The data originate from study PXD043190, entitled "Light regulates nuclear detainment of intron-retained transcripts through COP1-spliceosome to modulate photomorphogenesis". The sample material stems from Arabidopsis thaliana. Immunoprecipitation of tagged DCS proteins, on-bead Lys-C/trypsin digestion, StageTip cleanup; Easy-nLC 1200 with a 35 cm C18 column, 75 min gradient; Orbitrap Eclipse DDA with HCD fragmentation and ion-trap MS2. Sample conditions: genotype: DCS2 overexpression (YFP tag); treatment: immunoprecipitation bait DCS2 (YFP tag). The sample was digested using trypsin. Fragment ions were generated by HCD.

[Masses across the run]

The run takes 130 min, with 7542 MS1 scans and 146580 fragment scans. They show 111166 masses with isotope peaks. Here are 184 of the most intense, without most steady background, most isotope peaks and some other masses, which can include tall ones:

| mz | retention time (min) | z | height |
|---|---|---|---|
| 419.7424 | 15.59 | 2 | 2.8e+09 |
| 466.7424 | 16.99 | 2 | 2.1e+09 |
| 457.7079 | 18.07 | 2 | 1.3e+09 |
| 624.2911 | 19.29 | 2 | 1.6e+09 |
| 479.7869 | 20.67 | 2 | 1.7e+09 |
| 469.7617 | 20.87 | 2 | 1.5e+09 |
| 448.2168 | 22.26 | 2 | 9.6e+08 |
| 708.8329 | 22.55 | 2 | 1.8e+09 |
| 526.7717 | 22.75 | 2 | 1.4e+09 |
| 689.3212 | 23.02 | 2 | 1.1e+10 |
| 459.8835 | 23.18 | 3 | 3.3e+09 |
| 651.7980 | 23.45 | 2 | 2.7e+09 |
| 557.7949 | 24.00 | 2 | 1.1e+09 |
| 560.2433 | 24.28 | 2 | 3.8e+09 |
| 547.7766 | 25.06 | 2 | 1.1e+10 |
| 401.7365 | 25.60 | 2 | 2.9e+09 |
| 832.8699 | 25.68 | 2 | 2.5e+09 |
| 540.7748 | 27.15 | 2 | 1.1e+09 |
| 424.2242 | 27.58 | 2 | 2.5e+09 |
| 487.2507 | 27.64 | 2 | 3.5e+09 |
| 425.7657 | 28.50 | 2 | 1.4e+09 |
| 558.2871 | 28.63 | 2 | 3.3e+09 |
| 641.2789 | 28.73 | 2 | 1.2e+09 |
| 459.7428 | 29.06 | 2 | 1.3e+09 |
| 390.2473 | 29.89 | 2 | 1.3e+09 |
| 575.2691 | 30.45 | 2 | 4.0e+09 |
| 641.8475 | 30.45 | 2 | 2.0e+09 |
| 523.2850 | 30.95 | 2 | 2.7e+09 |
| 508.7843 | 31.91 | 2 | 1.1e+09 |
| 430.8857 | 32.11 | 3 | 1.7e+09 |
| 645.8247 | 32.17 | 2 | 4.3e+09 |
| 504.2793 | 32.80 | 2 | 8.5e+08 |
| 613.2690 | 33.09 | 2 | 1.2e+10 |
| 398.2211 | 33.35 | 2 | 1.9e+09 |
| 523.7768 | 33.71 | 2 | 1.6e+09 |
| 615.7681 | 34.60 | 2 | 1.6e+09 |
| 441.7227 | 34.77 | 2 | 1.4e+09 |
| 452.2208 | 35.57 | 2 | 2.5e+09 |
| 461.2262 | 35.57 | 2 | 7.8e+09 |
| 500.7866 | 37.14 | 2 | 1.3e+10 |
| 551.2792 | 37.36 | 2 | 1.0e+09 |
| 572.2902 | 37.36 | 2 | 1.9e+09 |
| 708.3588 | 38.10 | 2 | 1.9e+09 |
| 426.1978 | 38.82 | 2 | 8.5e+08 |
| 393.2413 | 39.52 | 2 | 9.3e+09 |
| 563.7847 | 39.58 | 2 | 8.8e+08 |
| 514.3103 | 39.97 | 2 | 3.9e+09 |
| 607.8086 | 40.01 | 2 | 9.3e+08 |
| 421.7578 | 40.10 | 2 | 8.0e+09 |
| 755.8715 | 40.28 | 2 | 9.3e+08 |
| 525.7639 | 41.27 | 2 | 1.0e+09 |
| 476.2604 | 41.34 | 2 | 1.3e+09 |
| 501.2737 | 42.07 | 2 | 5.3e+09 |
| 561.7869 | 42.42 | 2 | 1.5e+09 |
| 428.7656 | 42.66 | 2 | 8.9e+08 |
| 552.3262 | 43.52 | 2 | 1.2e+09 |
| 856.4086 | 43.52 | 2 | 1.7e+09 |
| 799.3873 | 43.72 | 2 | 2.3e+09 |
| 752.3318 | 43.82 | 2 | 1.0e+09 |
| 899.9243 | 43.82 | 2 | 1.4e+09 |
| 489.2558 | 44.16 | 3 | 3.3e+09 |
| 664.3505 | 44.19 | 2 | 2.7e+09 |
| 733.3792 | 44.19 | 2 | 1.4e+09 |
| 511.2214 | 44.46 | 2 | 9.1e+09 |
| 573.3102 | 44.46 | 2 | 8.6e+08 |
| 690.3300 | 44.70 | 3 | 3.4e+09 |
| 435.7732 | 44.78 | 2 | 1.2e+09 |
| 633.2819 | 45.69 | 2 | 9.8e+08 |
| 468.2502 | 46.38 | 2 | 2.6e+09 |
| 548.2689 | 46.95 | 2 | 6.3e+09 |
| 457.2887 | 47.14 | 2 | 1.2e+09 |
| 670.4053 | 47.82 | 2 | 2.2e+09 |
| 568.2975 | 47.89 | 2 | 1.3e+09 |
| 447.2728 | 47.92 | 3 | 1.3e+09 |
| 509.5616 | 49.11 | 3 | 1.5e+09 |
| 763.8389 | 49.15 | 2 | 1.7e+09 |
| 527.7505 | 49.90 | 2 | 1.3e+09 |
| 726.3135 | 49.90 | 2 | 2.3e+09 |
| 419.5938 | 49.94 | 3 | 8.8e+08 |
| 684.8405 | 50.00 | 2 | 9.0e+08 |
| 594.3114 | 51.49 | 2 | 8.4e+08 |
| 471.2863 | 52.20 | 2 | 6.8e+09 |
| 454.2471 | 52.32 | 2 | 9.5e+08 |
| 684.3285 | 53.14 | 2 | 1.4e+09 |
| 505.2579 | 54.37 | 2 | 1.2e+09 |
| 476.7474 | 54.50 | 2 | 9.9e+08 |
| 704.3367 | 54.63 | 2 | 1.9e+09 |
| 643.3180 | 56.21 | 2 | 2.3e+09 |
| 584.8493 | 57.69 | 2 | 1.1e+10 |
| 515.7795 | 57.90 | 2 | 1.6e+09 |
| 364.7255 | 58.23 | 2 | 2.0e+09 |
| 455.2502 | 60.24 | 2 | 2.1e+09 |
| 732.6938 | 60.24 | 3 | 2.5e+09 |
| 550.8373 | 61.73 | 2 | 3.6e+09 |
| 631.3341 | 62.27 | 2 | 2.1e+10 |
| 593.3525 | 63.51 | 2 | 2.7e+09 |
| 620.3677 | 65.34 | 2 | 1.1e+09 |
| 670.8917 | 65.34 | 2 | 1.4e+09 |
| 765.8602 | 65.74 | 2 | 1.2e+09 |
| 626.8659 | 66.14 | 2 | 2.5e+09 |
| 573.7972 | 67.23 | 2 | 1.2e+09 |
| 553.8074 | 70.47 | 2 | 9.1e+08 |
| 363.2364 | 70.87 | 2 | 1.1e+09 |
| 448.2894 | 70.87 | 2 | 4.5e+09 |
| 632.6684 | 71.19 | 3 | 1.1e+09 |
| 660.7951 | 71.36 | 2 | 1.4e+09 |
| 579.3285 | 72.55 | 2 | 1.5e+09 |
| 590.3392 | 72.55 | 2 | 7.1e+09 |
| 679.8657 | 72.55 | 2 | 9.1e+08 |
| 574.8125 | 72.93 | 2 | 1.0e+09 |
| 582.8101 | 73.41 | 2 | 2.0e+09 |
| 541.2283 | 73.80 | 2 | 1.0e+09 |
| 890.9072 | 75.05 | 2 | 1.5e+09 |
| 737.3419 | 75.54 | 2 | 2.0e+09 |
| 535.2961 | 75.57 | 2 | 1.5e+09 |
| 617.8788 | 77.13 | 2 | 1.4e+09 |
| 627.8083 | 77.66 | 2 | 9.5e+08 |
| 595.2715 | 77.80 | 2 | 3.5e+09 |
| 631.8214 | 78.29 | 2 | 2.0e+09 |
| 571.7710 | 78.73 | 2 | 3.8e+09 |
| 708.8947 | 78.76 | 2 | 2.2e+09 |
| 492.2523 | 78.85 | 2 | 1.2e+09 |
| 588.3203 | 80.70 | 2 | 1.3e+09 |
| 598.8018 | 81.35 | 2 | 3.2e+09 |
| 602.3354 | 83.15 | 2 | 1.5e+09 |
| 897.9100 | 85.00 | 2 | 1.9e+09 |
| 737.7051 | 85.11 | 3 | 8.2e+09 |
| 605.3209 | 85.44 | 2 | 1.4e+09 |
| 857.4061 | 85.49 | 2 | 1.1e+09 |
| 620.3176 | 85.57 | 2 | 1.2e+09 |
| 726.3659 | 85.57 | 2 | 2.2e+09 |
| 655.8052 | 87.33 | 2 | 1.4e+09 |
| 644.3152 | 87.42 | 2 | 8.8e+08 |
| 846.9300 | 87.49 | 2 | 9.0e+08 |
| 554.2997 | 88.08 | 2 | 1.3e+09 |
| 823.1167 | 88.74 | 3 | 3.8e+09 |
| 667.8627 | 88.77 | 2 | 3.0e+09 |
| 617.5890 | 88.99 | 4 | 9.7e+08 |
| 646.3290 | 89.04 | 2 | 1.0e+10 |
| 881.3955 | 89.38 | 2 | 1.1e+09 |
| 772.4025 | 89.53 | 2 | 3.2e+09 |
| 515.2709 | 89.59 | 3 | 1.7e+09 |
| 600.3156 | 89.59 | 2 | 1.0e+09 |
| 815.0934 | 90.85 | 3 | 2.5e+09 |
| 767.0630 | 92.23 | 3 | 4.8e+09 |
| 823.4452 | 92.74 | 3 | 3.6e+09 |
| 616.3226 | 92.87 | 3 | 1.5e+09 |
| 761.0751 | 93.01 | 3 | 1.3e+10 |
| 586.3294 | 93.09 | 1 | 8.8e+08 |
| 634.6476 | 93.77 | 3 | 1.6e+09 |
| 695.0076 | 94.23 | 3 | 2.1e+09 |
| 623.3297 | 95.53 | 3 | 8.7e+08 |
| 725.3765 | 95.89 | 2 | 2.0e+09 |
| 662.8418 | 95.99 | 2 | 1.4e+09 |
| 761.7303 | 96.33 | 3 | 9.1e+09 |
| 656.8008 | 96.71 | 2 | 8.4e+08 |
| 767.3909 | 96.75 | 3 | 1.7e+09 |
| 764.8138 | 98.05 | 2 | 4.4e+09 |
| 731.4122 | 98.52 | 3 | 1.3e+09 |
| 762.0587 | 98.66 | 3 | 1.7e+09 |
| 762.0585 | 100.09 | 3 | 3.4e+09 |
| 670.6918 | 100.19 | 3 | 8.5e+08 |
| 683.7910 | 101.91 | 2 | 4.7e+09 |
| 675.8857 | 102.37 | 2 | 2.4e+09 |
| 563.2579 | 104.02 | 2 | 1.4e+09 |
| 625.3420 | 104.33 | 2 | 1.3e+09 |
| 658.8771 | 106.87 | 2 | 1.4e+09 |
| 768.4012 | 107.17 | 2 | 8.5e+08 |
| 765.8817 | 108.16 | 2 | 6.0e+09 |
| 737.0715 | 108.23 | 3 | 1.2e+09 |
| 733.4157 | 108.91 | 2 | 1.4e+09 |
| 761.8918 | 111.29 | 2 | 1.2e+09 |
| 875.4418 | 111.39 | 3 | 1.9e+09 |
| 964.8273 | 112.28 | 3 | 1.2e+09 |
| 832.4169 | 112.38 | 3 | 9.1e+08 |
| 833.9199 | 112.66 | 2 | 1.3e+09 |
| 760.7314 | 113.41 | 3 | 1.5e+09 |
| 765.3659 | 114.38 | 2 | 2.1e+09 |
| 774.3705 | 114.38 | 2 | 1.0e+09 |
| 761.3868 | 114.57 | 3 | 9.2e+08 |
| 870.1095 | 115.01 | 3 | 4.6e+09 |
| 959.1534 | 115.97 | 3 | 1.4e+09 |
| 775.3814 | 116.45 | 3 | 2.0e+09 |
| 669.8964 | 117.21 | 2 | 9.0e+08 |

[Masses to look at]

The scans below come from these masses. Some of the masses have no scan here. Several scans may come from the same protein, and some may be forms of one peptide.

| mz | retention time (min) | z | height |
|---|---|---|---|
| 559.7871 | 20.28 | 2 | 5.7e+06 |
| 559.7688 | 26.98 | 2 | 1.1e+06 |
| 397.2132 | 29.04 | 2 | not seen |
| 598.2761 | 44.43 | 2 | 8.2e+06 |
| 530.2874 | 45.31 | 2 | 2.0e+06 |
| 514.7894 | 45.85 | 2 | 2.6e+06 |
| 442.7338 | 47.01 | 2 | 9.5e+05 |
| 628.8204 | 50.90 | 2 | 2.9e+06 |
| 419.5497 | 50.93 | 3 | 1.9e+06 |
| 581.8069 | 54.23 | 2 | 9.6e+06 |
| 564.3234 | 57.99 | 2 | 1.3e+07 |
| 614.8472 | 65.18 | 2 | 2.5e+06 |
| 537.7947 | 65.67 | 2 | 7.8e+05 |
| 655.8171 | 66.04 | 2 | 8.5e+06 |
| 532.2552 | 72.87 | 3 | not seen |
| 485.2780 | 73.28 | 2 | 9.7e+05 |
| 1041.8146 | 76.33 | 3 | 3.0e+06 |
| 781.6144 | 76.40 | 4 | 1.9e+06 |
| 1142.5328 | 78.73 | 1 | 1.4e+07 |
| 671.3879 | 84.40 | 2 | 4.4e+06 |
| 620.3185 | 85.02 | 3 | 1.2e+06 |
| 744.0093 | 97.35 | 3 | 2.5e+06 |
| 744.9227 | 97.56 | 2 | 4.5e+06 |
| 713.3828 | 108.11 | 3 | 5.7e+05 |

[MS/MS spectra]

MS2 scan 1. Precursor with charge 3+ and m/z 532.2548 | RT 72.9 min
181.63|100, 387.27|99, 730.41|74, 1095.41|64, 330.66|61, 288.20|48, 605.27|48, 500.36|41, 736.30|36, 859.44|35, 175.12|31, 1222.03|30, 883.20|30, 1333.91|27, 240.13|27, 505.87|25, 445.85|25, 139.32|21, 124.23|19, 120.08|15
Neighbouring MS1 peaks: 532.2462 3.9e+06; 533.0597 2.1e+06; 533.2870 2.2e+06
Suggested sequence: GFRDEMEDDIVIR, 99%
Source protein: Protein phosphatase 2C 57 (PPH1, P49599)
Assigned peaks:
  120.08 F immonium
  175.12 y1
  288.20 y2
  387.27 y3
  500.36 y4
  605.27 b5
  730.41 y6
  736.30 b6
  1095.41 b9

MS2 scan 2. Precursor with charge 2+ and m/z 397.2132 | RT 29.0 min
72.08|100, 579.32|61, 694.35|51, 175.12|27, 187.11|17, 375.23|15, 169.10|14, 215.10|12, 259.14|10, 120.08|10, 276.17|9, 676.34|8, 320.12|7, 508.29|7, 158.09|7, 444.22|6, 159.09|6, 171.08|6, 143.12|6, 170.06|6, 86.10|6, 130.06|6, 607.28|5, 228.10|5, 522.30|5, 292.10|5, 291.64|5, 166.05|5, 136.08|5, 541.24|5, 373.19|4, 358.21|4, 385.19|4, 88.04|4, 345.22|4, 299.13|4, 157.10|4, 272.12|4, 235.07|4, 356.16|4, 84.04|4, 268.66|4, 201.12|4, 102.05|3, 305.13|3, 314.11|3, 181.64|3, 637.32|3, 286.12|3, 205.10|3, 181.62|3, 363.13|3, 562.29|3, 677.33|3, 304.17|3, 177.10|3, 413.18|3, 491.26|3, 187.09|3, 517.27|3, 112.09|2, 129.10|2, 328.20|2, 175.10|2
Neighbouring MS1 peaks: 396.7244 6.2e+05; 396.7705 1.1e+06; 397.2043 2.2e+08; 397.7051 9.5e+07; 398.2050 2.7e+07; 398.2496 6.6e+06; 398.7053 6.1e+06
Suggested sequence: VDGFVTR, 99%
Source protein: UTP--glucose-1-phosphate uridylyltransferase 2 (UGP2, Q9M9P3) (or a close relative)
Assigned peaks:
  72.08 V immonium
  88.04 D immonium
  112.09 R-NH3 immonium
  120.08 F immonium
  158.09 y1-NH3
  175.12 y1
  177.10 internal GF-CO
  187.11 a2
  201.12 internal VT
  205.10 internal GF
  215.10 b2
  259.14 y2-NH3
  272.12 b3
  276.17 y2
  304.17 internal GFV
  320.12 internal DGF
  358.21 y3-NH3
  375.23 y3
  522.30 y4
  562.29 y5-NH3
  579.32 y5
  676.34 y6-H2O
  677.33 y6-NH3
  694.35 y6

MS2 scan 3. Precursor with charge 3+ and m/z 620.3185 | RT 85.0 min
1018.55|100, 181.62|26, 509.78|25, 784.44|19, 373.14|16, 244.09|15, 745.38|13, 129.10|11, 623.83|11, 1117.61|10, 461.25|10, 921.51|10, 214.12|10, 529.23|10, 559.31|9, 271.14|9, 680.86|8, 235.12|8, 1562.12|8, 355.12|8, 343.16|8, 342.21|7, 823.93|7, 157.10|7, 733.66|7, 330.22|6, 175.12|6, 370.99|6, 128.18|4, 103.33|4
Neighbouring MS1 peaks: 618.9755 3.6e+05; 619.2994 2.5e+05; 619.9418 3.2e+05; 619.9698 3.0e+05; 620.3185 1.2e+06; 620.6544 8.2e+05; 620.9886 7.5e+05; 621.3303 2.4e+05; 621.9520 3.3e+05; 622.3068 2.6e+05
Suggested sequence: GGVGVENEVPHFVYISR, 99%
Source protein: Cellulose synthase-like protein B3 (CSLB3, Q8RX83)
Assigned peaks:
  129.10 internal GV-CO
  157.10 internal GV
  175.12 y1
  214.12 b3
  235.12 internal PH
  244.09 internal EN
  271.14 b4
  343.16 internal VEN
  373.14 internal ENE
  461.25 y7++
  509.78 y8++
  559.31 y9++
  623.83 y10++
  680.86 y11++
  745.38 y12++
  784.44 y6
  1018.55 y8

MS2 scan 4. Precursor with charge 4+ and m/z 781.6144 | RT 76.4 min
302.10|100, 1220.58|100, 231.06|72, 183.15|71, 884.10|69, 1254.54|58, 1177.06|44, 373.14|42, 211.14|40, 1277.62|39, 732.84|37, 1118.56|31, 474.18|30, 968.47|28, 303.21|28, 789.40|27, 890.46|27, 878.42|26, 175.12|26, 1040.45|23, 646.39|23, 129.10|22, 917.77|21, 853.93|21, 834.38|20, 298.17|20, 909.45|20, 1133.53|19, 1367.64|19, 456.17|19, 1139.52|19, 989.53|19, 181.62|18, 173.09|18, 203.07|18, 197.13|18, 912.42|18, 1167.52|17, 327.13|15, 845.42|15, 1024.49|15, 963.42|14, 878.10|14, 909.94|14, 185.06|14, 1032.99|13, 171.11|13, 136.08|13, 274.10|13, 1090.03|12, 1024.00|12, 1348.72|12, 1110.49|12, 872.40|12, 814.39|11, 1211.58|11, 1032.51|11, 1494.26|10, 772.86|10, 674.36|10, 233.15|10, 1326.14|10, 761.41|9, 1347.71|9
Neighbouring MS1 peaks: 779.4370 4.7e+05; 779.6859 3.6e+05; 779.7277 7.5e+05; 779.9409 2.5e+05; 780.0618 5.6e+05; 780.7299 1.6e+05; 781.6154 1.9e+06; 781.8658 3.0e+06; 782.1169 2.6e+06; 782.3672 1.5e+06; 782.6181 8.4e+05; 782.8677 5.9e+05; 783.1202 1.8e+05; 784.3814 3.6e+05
Suggested sequence: DDAATPLSSSDQTQETETKEVEDTIEKR, 99%
Source protein: hypothetical protein (AXX17_At1g48980, A0A178W6Q7)
Assigned peaks:
  173.09 internal AT
  175.12 y1
  183.15 internal PL-CO
  203.07 a2
  211.14 internal PL
  231.06 b2
  274.10 a3
  298.17 internal PLS
  302.10 b3
  303.21 y2
  373.14 b4
  456.17 b5-H2O
  474.18 b5
  646.39 y5
  674.36 y11++
  761.41 y6
  789.40 y13++
  845.42 y14-NH3++
  853.93 y14++
  884.10 y23+++
  890.46 y7
  909.45 y15-NH3++
  917.77 y24+++
  968.47 y16++
  989.53 y8
  1024.00 y17-NH3++
  1032.51 y17++
  1090.03 y18++
  1118.56 y9
  1133.53 y19++
  1177.06 y20++
  1220.58 y21++
  1347.71 y11
  1348.72 y11 13C
  1367.64 y24-NH3++

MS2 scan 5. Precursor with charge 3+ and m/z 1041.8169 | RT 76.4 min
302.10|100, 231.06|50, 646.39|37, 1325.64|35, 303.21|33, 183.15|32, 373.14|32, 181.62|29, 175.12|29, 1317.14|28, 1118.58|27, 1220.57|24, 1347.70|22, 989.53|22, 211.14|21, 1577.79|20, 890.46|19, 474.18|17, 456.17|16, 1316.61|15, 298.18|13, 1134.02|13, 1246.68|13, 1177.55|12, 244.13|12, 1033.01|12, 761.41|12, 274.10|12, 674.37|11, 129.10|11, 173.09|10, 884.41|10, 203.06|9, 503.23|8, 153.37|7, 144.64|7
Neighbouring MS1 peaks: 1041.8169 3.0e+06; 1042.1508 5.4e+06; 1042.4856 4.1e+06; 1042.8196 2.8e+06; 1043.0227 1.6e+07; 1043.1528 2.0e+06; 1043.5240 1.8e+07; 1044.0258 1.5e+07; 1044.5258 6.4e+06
Same neutral mass as scan 4, at another charge and at about the same time. The peaks in common include that scan's y5, y6, y7, y8, y9, y11, y11++ and y21++.
Suggested sequence: DDAATPLSSSDQTQETETKEVEDTIEKR, 99%
Source protein: hypothetical protein (AXX17_At1g48980, A0A178W6Q7)
Assigned peaks:
  173.09 internal AT
  175.12 y1
  183.15 internal PL-CO
  203.06 a2
  211.14 internal PL
  231.06 b2
  244.13 internal AAT
  274.10 a3
  298.18 internal PLS
  302.10 b3
  303.21 y2
  373.14 b4
  456.17 b5-H2O
  474.18 b5
  646.39 y5
  674.37 y11++
  761.41 y6
  890.46 y7
  989.53 y8
  1118.58 y9
  1220.57 y21++
  1246.68 y10
  1316.61 y23-H2O++
  1317.14 y23-NH3++
  1325.64 y23++
  1347.70 y11
  1577.79 y13

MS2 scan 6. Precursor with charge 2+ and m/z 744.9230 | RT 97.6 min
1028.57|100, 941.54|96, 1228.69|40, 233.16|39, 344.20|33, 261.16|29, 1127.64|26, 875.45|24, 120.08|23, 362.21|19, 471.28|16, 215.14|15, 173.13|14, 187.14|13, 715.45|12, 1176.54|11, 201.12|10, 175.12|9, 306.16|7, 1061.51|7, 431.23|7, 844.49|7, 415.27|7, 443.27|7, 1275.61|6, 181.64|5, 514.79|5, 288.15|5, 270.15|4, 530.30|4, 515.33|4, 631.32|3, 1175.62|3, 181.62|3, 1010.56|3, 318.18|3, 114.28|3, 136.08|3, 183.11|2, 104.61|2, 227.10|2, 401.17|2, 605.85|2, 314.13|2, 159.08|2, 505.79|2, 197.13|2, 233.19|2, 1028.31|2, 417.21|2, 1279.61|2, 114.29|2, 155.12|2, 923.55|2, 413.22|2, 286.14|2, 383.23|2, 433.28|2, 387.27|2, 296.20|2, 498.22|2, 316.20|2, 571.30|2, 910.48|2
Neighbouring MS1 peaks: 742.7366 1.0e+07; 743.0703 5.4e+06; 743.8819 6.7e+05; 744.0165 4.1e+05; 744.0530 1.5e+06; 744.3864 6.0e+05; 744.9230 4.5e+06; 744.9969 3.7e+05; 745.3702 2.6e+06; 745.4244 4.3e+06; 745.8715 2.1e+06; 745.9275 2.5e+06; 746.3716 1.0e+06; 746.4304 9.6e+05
Suggested sequence: FLTVSPESIQLVR, 99%
Source protein: Adenosine kinase 1 (ADK1, Q9SF85)
Assigned peaks:
  120.08 F immonium
  173.13 internal TV-CO
  175.12 y1
  183.11 internal TV-H2O
  187.14 internal LT-CO
  197.13 internal LT-H2O
  201.12 internal TV
  215.14 internal LT
  227.10 internal PE
  233.16 a2
  261.16 b2
  270.15 internal TVS-H2O
  288.15 internal TVS
  314.13 internal SPE
  344.20 b3-H2O
  362.21 b3
  387.27 y3
  401.17 internal SPES
  443.27 b4-H2O
  471.28 y8++
  505.79 y9-H2O++
  514.79 y9++
  515.33 y4
  530.30 b5-H2O
  605.85 y11-H2O++
  715.45 y6
  844.49 y7
  941.54 y8
  1010.56 y9-H2O
  1028.57 y9
  1127.64 y10
  1228.69 y11

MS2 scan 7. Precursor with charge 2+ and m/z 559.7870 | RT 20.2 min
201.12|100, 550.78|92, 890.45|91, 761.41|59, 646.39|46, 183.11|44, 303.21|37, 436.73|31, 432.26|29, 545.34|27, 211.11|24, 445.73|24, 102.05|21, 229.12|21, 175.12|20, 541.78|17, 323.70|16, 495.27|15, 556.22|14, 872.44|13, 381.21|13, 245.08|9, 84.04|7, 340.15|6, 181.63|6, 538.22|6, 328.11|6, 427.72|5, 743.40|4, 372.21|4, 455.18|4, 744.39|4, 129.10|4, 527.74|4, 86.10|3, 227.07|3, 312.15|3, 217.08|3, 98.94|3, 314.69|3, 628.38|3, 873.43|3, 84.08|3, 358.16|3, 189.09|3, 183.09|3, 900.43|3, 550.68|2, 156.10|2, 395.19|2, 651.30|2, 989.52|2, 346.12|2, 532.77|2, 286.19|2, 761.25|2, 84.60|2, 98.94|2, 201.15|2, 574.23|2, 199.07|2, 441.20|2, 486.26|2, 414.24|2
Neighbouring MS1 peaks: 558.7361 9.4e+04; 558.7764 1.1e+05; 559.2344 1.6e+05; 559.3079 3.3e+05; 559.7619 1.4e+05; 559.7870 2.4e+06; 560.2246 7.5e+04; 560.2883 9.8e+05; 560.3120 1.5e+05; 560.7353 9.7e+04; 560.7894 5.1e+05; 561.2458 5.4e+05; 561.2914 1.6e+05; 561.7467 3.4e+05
Compared with scan 4, the neutral mass is about 2004.87 Da lighter. Recurring here: that scan's y1, y2, y5, y6, y7 and y8.
Suggested sequence: EVEDTIEKR, 99%
Source protein: hypothetical protein (AXX17_At1g48980, A0A178W6Q7)
Assigned peaks:
  84.04 E-H2O immonium
  84.08 K-NH3 immonium
  86.10 L/I immonium
  102.05 a1
  175.12 y1
  189.09 internal DT-CO
  199.07 internal DT-H2O
  201.12 a2
  211.11 b2-H2O
  217.08 internal DT
  227.07 internal ED-H2O
  229.12 b2
  245.08 internal ED
  286.19 y2-NH3
  303.21 y2
  314.69 y5-H2O++
  323.70 y5++
  328.11 internal EDT-H2O
  340.15 b3-H2O
  346.12 internal EDT
  358.16 b3
  372.21 y6-H2O++
  381.21 y6++
  432.26 y3
  436.73 y7-H2O++
  445.73 y7++
  455.18 b4-H2O
  486.26 y8-H2O++
  495.27 y8++
  545.34 y4
  550.78 precursor-H2O++
  556.22 b5-H2O
  574.23 b5
  628.38 y5-H2O
  646.39 y5
  743.40 y6-H2O
  744.39 y6-NH3
  761.41 y6
  872.44 y7-H2O
  873.43 y7-NH3
  890.45 y7
  989.52 y8

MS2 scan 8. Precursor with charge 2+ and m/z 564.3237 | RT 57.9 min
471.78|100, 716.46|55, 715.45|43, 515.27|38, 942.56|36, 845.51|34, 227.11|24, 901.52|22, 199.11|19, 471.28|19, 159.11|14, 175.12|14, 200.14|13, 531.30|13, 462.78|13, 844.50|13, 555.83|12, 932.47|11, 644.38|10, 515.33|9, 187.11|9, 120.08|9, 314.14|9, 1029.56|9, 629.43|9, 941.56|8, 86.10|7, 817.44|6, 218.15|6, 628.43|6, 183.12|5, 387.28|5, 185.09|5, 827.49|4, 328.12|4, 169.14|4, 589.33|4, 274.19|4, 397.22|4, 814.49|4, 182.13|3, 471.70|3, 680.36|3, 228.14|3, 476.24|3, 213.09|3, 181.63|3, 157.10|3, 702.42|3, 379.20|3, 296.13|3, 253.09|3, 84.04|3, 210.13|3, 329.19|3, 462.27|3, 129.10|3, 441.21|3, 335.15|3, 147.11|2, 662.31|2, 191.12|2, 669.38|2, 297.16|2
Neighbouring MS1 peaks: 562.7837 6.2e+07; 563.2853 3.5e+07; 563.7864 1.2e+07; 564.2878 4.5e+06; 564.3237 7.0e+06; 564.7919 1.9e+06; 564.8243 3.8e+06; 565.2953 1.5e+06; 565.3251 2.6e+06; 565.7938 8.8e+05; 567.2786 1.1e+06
Compared with scan 6, this peptide measures about 361.20 Da lighter. The peaks in common include scan 6's y1, y3, y7, y8 and y8++.
Suggested sequence: VSPESIQLVR, 98%
Source protein: Adenosine kinase 1 (ADK1, Q9SF85)
Assigned peaks:
  84.04 E-H2O immonium
  86.10 L/I immonium
  159.11 a2
  175.12 y1
  187.11 b2
  274.19 y2
  296.13 internal SPE-H2O
  314.14 internal SPE
  329.19 internal SIQ
  387.28 y3
  462.27 y8-H2O++
  471.28 y8++
  628.43 y5
  844.50 y7
  941.56 y8

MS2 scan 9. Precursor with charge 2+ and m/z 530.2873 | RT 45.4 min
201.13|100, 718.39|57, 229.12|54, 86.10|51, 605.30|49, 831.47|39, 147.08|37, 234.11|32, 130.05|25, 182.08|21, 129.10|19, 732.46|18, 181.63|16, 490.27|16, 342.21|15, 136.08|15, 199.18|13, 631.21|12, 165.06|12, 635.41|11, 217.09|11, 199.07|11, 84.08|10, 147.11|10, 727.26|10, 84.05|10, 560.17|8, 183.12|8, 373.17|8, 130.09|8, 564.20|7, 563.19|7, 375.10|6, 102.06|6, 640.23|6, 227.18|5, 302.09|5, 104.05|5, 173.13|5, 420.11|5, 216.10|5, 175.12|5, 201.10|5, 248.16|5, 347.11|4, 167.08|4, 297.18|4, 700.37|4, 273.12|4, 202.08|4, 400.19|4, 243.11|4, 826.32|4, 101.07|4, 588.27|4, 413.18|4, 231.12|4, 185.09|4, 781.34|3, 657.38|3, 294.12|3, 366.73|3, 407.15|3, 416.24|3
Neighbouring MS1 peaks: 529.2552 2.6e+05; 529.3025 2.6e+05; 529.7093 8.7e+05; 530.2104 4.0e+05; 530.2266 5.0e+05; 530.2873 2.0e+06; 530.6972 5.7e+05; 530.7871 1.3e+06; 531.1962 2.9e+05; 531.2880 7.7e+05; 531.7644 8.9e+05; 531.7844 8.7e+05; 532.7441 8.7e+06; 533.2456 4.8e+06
Suggested sequence: DLLIDNQTK, 99%
Source protein: F18B13.11 protein (F19K16.1, Q9S7T4)
Assigned peaks:
  84.05 Q-NH3 immonium
  84.08 K-NH3 immonium
  86.10 L/I immonium
  101.07 Q immonium
  129.10 y1-H2O
  130.09 y1-NH3
  147.11 y1
  201.13 a2
  229.12 b2
  243.11 internal NQ
  248.16 y2
  342.21 b3
  416.24 y7++
  490.27 y4
  588.27 y5-NH3
  605.30 y5
  700.37 y6-H2O
  718.39 y6
  831.47 y7

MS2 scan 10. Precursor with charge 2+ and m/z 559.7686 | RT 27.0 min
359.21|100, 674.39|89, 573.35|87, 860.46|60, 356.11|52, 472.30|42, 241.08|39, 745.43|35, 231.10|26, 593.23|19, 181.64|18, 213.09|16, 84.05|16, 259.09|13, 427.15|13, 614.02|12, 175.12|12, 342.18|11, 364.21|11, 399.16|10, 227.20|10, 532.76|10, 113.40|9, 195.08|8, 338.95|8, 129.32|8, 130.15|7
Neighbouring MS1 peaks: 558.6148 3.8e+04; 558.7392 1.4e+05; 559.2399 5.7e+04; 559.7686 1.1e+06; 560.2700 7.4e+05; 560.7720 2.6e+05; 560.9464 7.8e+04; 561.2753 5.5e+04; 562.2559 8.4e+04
Suggested sequence: EEDATTLPSR, 99%
Source protein: Similarity to transcription regulator (Q9FK48)
Assigned peaks:
  84.05 E-H2O immonium
  175.12 y1
  231.10 a2
  241.08 b2-H2O
  259.09 b2
  342.18 y3-NH3
  356.11 b3-H2O
  359.21 y3
  364.21 y7-H2O++
  427.15 b4-H2O
  472.30 y4
  573.35 y5
  674.39 y6
  745.43 y7
  860.46 y8

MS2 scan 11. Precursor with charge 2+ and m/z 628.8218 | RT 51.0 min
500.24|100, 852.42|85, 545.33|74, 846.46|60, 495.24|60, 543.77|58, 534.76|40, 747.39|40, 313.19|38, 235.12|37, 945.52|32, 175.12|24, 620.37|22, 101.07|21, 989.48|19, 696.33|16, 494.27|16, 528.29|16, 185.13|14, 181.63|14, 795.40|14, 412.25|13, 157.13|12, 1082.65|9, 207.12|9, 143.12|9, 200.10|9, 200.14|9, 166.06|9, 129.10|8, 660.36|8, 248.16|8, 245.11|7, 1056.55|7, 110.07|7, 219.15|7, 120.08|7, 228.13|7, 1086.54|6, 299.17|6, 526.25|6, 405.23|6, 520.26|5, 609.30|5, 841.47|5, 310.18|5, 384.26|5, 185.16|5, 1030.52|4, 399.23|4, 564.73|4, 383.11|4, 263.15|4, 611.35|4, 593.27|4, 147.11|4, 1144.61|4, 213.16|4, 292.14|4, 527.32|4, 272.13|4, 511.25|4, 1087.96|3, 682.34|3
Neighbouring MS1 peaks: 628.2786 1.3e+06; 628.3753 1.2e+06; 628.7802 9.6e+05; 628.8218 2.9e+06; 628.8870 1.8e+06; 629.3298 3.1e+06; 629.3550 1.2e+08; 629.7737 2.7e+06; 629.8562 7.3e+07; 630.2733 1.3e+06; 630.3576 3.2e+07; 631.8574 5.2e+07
Suggested sequence: GLPHGVSDAFTR, 99%
Source protein: PRA1 family protein F3 (PRA1F3, Q9LIC6)
Assigned peaks:
  110.07 H immonium
  120.08 F immonium
  143.12 a2
  175.12 y1
  292.14 internal PHG
  405.23 b4
  494.27 y4
  495.24 y9++
  534.76 y10-H2O++
  543.77 y10++
  593.27 internal PHGVSD
  609.30 y5
  696.33 y6
  795.40 y7
  852.42 y8
  989.48 y9
  1086.54 y10

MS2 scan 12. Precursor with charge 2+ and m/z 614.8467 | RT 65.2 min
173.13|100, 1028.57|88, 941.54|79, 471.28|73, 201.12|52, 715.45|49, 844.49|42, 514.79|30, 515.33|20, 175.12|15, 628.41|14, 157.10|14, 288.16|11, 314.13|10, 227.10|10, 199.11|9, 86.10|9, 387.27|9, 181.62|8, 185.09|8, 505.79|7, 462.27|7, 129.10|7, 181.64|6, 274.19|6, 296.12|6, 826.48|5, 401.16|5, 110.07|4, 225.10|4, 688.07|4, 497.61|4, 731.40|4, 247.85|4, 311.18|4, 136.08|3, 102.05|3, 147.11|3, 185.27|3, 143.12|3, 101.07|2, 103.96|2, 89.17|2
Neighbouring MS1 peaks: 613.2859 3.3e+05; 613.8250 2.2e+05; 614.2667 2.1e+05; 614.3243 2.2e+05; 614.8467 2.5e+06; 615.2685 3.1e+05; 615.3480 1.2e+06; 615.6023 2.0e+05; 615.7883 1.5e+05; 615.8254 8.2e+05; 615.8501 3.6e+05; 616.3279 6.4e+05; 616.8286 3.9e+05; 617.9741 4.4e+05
Compared with scan 8, the neutral mass is about 101.05 Da heavier. The peaks in common include that scan's y1, y2, y3, y5, y7, y8 and y8++. Shifted by that mass: that scan's b2 to 288.16 (b3 here).
Suggested sequence: TVSPESIQLVR, 99%
Source protein: Adenosine kinase 1 (ADK1, Q9SF85)
Assigned peaks:
  86.10 L/I immonium
  101.07 Q immonium
  102.05 E immonium
  157.10 internal SP-CO
  173.13 a2
  175.12 y1
  185.09 internal SP
  199.11 internal PE-CO
  201.12 b2
  227.10 internal PE
  274.19 y2
  288.16 b3
  296.12 internal SPE-H2O
  314.13 internal SPE
  387.27 y3
  401.16 internal SPES
  462.27 y8-H2O++
  471.28 y8++
  505.79 y9-H2O++
  514.79 y9++
  515.33 y4
  628.41 y5
  715.45 y6
  826.48 y7-H2O
  844.49 y7
  941.54 y8
  1028.57 y9

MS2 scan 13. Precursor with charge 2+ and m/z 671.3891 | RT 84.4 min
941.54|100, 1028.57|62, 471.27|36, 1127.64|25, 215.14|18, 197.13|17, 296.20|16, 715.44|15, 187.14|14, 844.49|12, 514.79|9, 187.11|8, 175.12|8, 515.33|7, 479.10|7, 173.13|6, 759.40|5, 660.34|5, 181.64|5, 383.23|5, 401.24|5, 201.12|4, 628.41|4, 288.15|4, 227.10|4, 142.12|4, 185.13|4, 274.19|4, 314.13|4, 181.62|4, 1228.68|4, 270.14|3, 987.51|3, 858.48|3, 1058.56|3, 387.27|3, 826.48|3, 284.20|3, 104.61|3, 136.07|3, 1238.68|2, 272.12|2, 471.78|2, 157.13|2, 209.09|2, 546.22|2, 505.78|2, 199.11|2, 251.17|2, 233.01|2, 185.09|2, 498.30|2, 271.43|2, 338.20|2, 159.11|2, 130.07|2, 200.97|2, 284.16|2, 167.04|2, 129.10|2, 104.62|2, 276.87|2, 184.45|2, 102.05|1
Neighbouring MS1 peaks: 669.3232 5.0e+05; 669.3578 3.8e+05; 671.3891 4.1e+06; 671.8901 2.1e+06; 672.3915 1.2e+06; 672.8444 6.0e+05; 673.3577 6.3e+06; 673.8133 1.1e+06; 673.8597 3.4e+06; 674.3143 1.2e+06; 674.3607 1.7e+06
Compared with scan 12, the neutral mass is about 113.08 Da heavier. The peaks in common include that scan's y4, y5, y6, y7, y8, y8++, y9 and y9++. Shifted by that mass: scan 12's b3 to 401.24 (b4 here).
Suggested sequence: LTVSPESIQLVR, 99%
Source protein: Adenosine kinase 1 (ADK1, Q9SF85)
Assigned peaks:
  102.05 E immonium
  159.11 internal VS-CO
  173.13 internal TV-CO
  175.12 y1
  185.09 internal SP
  187.11 internal VS
  187.14 a2
  197.13 b2-H2O
  199.11 internal PE-CO
  201.12 internal TV
  209.09 internal PE-H2O
  215.14 b2
  227.10 internal PE
  270.14 internal TVS-H2O
  274.19 y2
  284.16 internal VSP
  288.15 internal TVS
  296.20 b3-H2O
  314.13 internal SPE
  383.23 b4-H2O
  387.27 y3
  401.24 b4
  471.27 y8++
  498.30 y4-NH3
  505.78 y9-H2O++
  514.79 y9++
  515.33 y4
  628.41 y5
  715.44 y6
  826.48 y7-H2O
  844.49 y7
  941.54 y8
  1028.57 y9
  1127.64 y10
  1228.68 y11

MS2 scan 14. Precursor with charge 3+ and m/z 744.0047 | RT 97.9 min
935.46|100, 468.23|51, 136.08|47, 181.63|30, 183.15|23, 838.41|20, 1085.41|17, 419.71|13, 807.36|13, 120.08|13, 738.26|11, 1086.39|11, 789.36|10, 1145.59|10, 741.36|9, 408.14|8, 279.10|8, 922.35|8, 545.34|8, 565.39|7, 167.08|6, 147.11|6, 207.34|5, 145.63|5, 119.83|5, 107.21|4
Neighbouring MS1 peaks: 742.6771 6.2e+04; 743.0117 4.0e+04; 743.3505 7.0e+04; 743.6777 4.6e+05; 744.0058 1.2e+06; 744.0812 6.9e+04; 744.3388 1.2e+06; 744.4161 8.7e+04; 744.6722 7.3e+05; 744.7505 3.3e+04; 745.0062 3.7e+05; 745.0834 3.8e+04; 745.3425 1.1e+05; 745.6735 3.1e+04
Suggested sequence: YDESAGDPSYPIPPGFQFDK, 90%
Source protein: hypothetical protein (AXX17_At1g48980, A0A178W6Q7)
Assigned peaks:
  120.08 F immonium
  136.08 Y immonium
  147.11 y1
  279.10 b2
  408.14 b3
  419.71 y7++
  468.23 y8++
  738.26 b7
  741.36 y6
  838.41 y7
  922.35 b9
  935.46 y8
  1085.41 b10
  1145.59 y10

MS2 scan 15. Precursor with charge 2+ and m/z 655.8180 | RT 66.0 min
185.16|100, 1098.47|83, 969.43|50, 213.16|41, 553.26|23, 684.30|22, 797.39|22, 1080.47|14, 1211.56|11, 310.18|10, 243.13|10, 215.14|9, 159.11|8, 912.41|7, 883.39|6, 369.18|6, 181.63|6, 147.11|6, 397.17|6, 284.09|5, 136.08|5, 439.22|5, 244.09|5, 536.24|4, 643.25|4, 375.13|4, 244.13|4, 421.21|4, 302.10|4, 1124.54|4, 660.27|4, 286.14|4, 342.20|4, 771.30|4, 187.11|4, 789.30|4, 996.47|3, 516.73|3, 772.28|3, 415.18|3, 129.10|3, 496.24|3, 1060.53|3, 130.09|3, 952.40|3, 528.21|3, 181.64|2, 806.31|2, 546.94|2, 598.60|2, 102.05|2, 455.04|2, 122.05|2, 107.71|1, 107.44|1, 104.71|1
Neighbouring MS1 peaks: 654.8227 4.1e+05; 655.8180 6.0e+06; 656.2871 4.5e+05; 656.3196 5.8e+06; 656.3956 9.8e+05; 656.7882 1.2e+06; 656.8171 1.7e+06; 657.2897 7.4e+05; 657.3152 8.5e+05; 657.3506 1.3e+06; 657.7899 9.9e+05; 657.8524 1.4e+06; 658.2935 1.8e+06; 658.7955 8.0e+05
Suggested sequence: VLEGDLMNEYK, 99%
Source protein: MLP-like protein 43 (MLP43, Q9SSK5)
Assigned peaks:
  102.05 E immonium
  129.10 y1-H2O
  130.09 y1-NH3
  136.08 Y immonium
  147.11 y1
  185.16 a2
  213.16 b2
  215.14 internal LE-CO
  243.13 internal LE
  244.09 internal NE
  284.09 internal EGD-H2O
  286.14 internal GDL
  302.10 internal EGD
  310.18 y2
  342.20 b3
  375.13 internal MNE
  415.18 internal LEGD
  421.21 y3-H2O
  439.22 y3
  496.24 b5-H2O
  536.24 y4-NH3
  553.26 y4
  684.30 y5
  797.39 y6
  912.41 y7
  952.40 y8-NH3
  969.43 y8
  1080.47 y9-H2O
  1098.47 y9
  1211.56 y10

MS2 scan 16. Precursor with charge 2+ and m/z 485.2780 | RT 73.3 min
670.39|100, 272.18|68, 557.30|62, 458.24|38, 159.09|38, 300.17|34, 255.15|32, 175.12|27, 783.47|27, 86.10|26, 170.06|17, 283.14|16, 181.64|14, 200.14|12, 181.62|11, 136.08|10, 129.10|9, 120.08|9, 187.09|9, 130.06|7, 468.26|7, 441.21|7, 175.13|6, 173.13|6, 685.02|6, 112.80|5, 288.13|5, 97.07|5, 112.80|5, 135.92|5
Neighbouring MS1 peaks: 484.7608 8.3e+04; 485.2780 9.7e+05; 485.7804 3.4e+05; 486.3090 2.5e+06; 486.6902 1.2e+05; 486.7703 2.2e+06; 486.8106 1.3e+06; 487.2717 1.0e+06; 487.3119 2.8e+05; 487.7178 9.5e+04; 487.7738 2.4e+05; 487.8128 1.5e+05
Suggested sequence: WLIVGPER, 99%
Source protein: Lysine-specific demethylase JMJ21 (JMJ21, Q9M9E8)
Assigned peaks:
  86.10 L/I immonium
  159.09 W immonium
  175.12 y1
  272.18 a2
  300.17 b2
  441.21 y4-NH3
  458.24 y4
  557.30 y5
  670.39 y6
  783.47 y7

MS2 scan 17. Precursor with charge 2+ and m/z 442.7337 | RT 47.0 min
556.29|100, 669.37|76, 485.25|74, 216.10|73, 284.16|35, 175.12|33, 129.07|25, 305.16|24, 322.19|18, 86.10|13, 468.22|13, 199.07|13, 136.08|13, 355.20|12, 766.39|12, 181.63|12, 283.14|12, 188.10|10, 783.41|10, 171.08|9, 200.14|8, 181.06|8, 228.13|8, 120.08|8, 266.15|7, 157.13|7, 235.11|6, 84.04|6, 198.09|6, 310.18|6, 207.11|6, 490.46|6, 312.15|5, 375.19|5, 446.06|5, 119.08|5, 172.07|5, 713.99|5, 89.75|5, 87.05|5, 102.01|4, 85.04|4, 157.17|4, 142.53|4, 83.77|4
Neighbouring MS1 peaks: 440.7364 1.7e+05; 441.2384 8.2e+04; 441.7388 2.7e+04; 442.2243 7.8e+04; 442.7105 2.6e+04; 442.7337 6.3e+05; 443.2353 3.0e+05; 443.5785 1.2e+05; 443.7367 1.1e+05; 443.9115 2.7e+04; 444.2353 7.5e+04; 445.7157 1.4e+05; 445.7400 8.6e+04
Suggested sequence: TNLAYFR, 99%
Source protein: PRA1 family protein F3 (PRA1F3, Q9LIC6) (or a close relative)
Assigned peaks:
  86.10 L/I immonium
  87.05 N immonium
  120.08 F immonium
  136.08 Y immonium
  175.12 y1
  188.10 a2
  198.09 b2-H2O
  199.07 b2-NH3
  200.14 internal NL-CO
  207.11 internal AY-CO
  216.10 b2
  228.13 internal NL
  235.11 internal AY
  305.16 y2-NH3
  322.19 y2
  468.22 y3-NH3
  485.25 y3
  556.29 y4
  669.37 y5
  766.39 y6-NH3
  783.41 y6

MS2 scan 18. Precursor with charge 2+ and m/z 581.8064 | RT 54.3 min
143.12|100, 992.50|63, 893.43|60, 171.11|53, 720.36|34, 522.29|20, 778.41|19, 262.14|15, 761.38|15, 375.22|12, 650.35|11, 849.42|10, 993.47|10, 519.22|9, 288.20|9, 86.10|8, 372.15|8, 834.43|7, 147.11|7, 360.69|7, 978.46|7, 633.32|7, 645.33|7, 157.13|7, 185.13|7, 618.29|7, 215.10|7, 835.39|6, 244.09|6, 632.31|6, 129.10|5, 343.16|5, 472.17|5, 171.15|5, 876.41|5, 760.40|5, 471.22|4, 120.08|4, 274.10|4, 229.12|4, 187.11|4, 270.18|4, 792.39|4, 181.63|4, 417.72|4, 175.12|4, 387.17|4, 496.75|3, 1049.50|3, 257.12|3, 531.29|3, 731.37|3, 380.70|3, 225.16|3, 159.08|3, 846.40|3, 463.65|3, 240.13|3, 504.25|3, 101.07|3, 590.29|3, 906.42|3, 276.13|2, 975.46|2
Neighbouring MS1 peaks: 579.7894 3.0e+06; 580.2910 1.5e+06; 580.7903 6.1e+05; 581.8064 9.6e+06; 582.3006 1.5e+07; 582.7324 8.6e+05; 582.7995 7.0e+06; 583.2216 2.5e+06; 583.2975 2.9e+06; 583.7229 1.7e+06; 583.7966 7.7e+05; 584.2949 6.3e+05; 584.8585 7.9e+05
Suggested sequence: AVVDQQFLDK, 99%
Source protein: Adenosine kinase 1 (ADK1, Q9SF85)
Assigned peaks:
  86.10 L/I immonium
  101.07 Q immonium
  120.08 F immonium
  129.10 y1-H2O
  143.12 a2
  147.11 y1
  171.11 b2
  187.11 internal VD-CO
  215.10 internal VD
  229.12 internal LD
  244.09 internal DQ
  257.12 internal QQ
  262.14 y2
  270.18 b3
  276.13 internal QF
  343.16 internal VDQ
  372.15 internal DQQ
  375.22 y3
  380.70 y6-H2O++
  471.22 internal VDQQ
  496.75 y8++
  504.25 internal QFLD
  519.22 internal DQQF
  522.29 y4
  633.32 y5-NH3
  650.35 y5
  760.40 y6-H2O
  761.38 y6-NH3
  778.41 y6
  876.41 y7-NH3
  893.43 y7
  992.50 y8

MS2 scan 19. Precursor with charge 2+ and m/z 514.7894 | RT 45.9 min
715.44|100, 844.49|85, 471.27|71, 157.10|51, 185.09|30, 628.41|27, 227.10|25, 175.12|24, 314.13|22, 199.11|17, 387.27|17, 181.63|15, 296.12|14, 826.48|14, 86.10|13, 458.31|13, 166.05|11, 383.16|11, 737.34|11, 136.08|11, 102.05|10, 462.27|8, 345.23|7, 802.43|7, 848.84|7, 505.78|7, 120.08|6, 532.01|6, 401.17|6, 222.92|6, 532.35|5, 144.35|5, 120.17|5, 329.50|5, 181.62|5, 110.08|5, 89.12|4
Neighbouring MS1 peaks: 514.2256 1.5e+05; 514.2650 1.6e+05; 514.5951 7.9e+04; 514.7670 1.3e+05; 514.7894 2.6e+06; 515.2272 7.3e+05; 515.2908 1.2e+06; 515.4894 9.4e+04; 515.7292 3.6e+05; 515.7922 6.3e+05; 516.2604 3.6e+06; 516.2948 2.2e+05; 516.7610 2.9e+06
Compared with scan 8, the neutral mass is about 99.07 Da lighter. The peaks in common include that scan's y1, y3, y5, y7 and y8++.
Suggested sequence: SPESIQLVR, 99%
Source protein: Adenosine kinase 1 (ADK1, Q9SF85)
Assigned peaks:
  86.10 L/I immonium
  102.05 E immonium
  157.10 a2
  175.12 y1
  185.09 b2
  199.11 internal PE-CO
  227.10 internal PE
  296.12 b3-H2O
  314.13 b3
  383.16 b4-H2O
  387.27 y3
  401.17 b4
  462.27 y8-H2O++
  471.27 y8++
  505.78 precursor-H2O++
  628.41 y5
  715.44 y6
  826.48 y7-H2O
  844.49 y7

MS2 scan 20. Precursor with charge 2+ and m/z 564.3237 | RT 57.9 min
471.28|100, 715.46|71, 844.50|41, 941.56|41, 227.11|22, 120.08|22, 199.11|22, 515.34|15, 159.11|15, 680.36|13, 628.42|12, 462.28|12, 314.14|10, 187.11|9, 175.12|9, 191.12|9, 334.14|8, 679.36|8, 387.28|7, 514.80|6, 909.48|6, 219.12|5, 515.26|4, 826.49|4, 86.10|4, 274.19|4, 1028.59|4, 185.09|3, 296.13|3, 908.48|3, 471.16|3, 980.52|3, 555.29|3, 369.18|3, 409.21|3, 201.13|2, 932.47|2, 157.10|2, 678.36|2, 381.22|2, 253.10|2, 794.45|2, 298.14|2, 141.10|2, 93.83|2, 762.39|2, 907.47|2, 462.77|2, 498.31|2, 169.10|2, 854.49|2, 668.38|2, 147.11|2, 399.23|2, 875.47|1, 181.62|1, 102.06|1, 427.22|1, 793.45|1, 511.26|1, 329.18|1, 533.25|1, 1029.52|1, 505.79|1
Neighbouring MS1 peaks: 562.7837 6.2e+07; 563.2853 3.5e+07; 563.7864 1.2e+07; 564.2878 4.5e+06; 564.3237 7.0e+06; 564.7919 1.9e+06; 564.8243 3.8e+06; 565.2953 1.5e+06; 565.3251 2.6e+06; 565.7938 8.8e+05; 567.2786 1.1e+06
The same precursor as scan 8 and at about the same time. The peaks in common include scan 8's b2, y1, y2, y3, y5, y7, y8 and y8++.
Suggested sequence: VSPESIQLVR, 99%
Source protein: Adenosine kinase 1 (ADK1, Q9SF85)
Assigned peaks:
  86.10 L/I immonium
  102.06 E immonium
  157.10 internal SP-CO
  159.11 a2
  169.10 b2-H2O
  175.12 y1
  185.09 internal SP
  187.11 b2
  199.11 internal PE-CO
  201.13 internal SI
  227.11 internal PE
  274.19 y2
  296.13 internal SPE-H2O
  314.14 internal SPE
  329.18 internal SIQ
  387.28 y3
  462.28 y8-H2O++
  462.77 y8-NH3++
  471.28 y8++
  498.31 y4-NH3
  505.79 y9-H2O++
  514.80 y9++
  515.34 y4
  555.29 internal PESIQ
  628.42 y5
  668.38 internal PESIQL
  715.46 y6
  826.49 y7-H2O
  844.50 y7
  941.56 y8
  1028.59 y9

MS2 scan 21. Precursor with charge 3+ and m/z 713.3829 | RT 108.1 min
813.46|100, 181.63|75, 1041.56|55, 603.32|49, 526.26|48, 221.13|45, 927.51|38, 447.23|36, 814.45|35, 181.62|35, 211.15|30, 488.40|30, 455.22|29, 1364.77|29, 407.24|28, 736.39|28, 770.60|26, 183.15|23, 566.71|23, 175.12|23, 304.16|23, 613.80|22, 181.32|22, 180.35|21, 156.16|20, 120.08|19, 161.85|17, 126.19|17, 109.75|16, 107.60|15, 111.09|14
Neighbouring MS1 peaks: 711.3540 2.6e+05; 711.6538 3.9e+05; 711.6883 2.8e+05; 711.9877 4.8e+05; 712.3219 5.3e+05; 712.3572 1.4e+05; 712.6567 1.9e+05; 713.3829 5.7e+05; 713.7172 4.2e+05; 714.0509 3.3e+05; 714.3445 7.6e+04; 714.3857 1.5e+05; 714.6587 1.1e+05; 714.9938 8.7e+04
Suggested sequence: TFPQTQAPIINNPLLWER, 90%
Source protein: Similarity to transcription regulator (Q9FK48)
Assigned peaks:
  120.08 F immonium
  175.12 y1
  183.15 internal PI-CO
  211.15 internal PI
  221.13 a2
  304.16 y2
  407.24 y6++
  455.22 internal PQTQ
  526.26 internal PQTQA
  603.32 y4
  813.46 y6
  927.51 y7
  1041.56 y8
  1364.77 y11

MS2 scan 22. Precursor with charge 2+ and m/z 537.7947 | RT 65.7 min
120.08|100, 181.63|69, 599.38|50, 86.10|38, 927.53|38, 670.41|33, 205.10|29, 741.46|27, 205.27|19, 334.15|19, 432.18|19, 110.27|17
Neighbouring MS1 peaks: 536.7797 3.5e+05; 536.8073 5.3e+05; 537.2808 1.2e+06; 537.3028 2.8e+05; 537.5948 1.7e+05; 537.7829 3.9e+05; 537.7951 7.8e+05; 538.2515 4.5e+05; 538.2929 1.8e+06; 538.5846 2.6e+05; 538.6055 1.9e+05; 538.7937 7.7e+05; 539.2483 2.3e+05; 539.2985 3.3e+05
Suggested sequence: FGEAAPELLK, 99%
Source protein: Lysine-specific demethylase JMJ21 (JMJ21, Q9M9E8)
Assigned peaks:
  86.10 L/I immonium
  120.08 F immonium
  205.10 b2
  334.15 b3
  599.38 y5
  670.41 y6
  741.46 y7
  927.53 y9

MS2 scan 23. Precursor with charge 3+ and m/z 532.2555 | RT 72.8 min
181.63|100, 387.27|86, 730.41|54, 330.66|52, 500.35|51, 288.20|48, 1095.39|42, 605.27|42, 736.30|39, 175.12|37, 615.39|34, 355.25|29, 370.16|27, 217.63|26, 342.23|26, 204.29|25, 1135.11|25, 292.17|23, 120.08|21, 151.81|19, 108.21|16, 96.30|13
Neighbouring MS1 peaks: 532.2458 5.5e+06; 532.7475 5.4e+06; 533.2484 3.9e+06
The same precursor as scan 1 and at about the same time. Shared peaks include that scan's b5, b6, b9, y1, y2, y3, y4 and y6.
Suggested sequence: GFRDEMEDDIVIR, 99%
Source protein: Protein phosphatase 2C 57 (PPH1, P49599)
Assigned peaks:
  120.08 F immonium
  175.12 y1
  288.20 y2
  387.27 y3
  500.35 y4
  605.27 b5
  615.39 y5
  730.41 y6
  736.30 b6
  1095.39 b9

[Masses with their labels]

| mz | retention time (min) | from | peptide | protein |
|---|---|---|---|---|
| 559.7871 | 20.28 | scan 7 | EVEDTIEKR | hypothetical protein (A0A178W6Q7) |
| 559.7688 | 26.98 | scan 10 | EEDATTLPSR | Similarity to transcription regulator (Q9FK48) |
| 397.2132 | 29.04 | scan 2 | VDGFVTR | UGP2 (or a close relative) |
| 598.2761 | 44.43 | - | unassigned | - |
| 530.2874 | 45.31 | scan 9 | DLLIDNQTK | F19K16.1 |
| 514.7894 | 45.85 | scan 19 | SPESIQLVR | ADK1 |
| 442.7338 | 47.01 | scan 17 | TNLAYFR | PRA1F3 (or a close relative) |
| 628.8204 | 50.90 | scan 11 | GLPHGVSDAFTR | PRA1F3 |
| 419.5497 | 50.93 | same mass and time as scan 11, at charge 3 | GLPHGVSDAFTR | PRA1F3 |
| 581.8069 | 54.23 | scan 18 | AVVDQQFLDK | ADK1 |
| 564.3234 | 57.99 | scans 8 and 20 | VSPESIQLVR | ADK1 |
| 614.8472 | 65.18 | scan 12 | TVSPESIQLVR | ADK1 |
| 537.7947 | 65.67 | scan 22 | FGEAAPELLK | JMJ21 |
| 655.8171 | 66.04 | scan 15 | VLEGDLMNEYK | MLP43 |
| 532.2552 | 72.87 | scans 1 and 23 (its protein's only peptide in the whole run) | GFRDEMEDDIVIR | PPH1 (rests on one peptide) |
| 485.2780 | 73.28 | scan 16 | WLIVGPER | JMJ21 |
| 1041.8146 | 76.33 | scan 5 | DDAATPLSSSDQTQETETKEVEDTIEKR | hypothetical protein (A0A178W6Q7) |
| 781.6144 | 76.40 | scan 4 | DDAATPLSSSDQTQETETKEVEDTIEKR | hypothetical protein (A0A178W6Q7) |
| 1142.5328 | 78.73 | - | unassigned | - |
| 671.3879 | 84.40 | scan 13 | LTVSPESIQLVR | ADK1 |
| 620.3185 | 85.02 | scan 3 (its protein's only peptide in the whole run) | GGVGVENEVPHFVYISR | CSLB3 (rests on one peptide) |
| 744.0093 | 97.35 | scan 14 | YDESAGDPSYPIPPGFQFDK | hypothetical protein (A0A178W6Q7) |
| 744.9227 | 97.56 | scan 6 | FLTVSPESIQLVR | ADK1 |
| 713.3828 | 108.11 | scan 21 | TFPQTQAPIINNPLLWER | Similarity to transcription regulator (Q9FK48) |

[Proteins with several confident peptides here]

- Scans 4, 5, 7 and 14: 3 peptides of hypothetical protein (AXX17_At1g48980, A0A178W6Q7). These scans cover residues 59-86 and 109-128 of its 195 residues.
- Scans 6, 8, 12, 13, 18, 19 and 20: 6 peptides of Adenosine kinase 1 (ADK1, Q9SF85). These scans cover residues 22-31 and 170-182 of its 344 residues.
- Scans 10 and 21: 2 peptides of Similarity to transcription regulator (Q9FK48). These scans cover residues 358-367 and 770-787 of its 889 residues.
- Scans 11 and 17: 2 peptides of PRA1 family protein F3 (PRA1F3, Q9LIC6). These scans cover residues 49-60 and 63-69 of its 188 residues. 1 of the peptides could also come from a close relative.
- Scans 16 and 22: 2 peptides of Lysine-specific demethylase JMJ21 (JMJ21, Q9M9E8). These scans cover residues 214-223 and 249-256 of its 943 residues.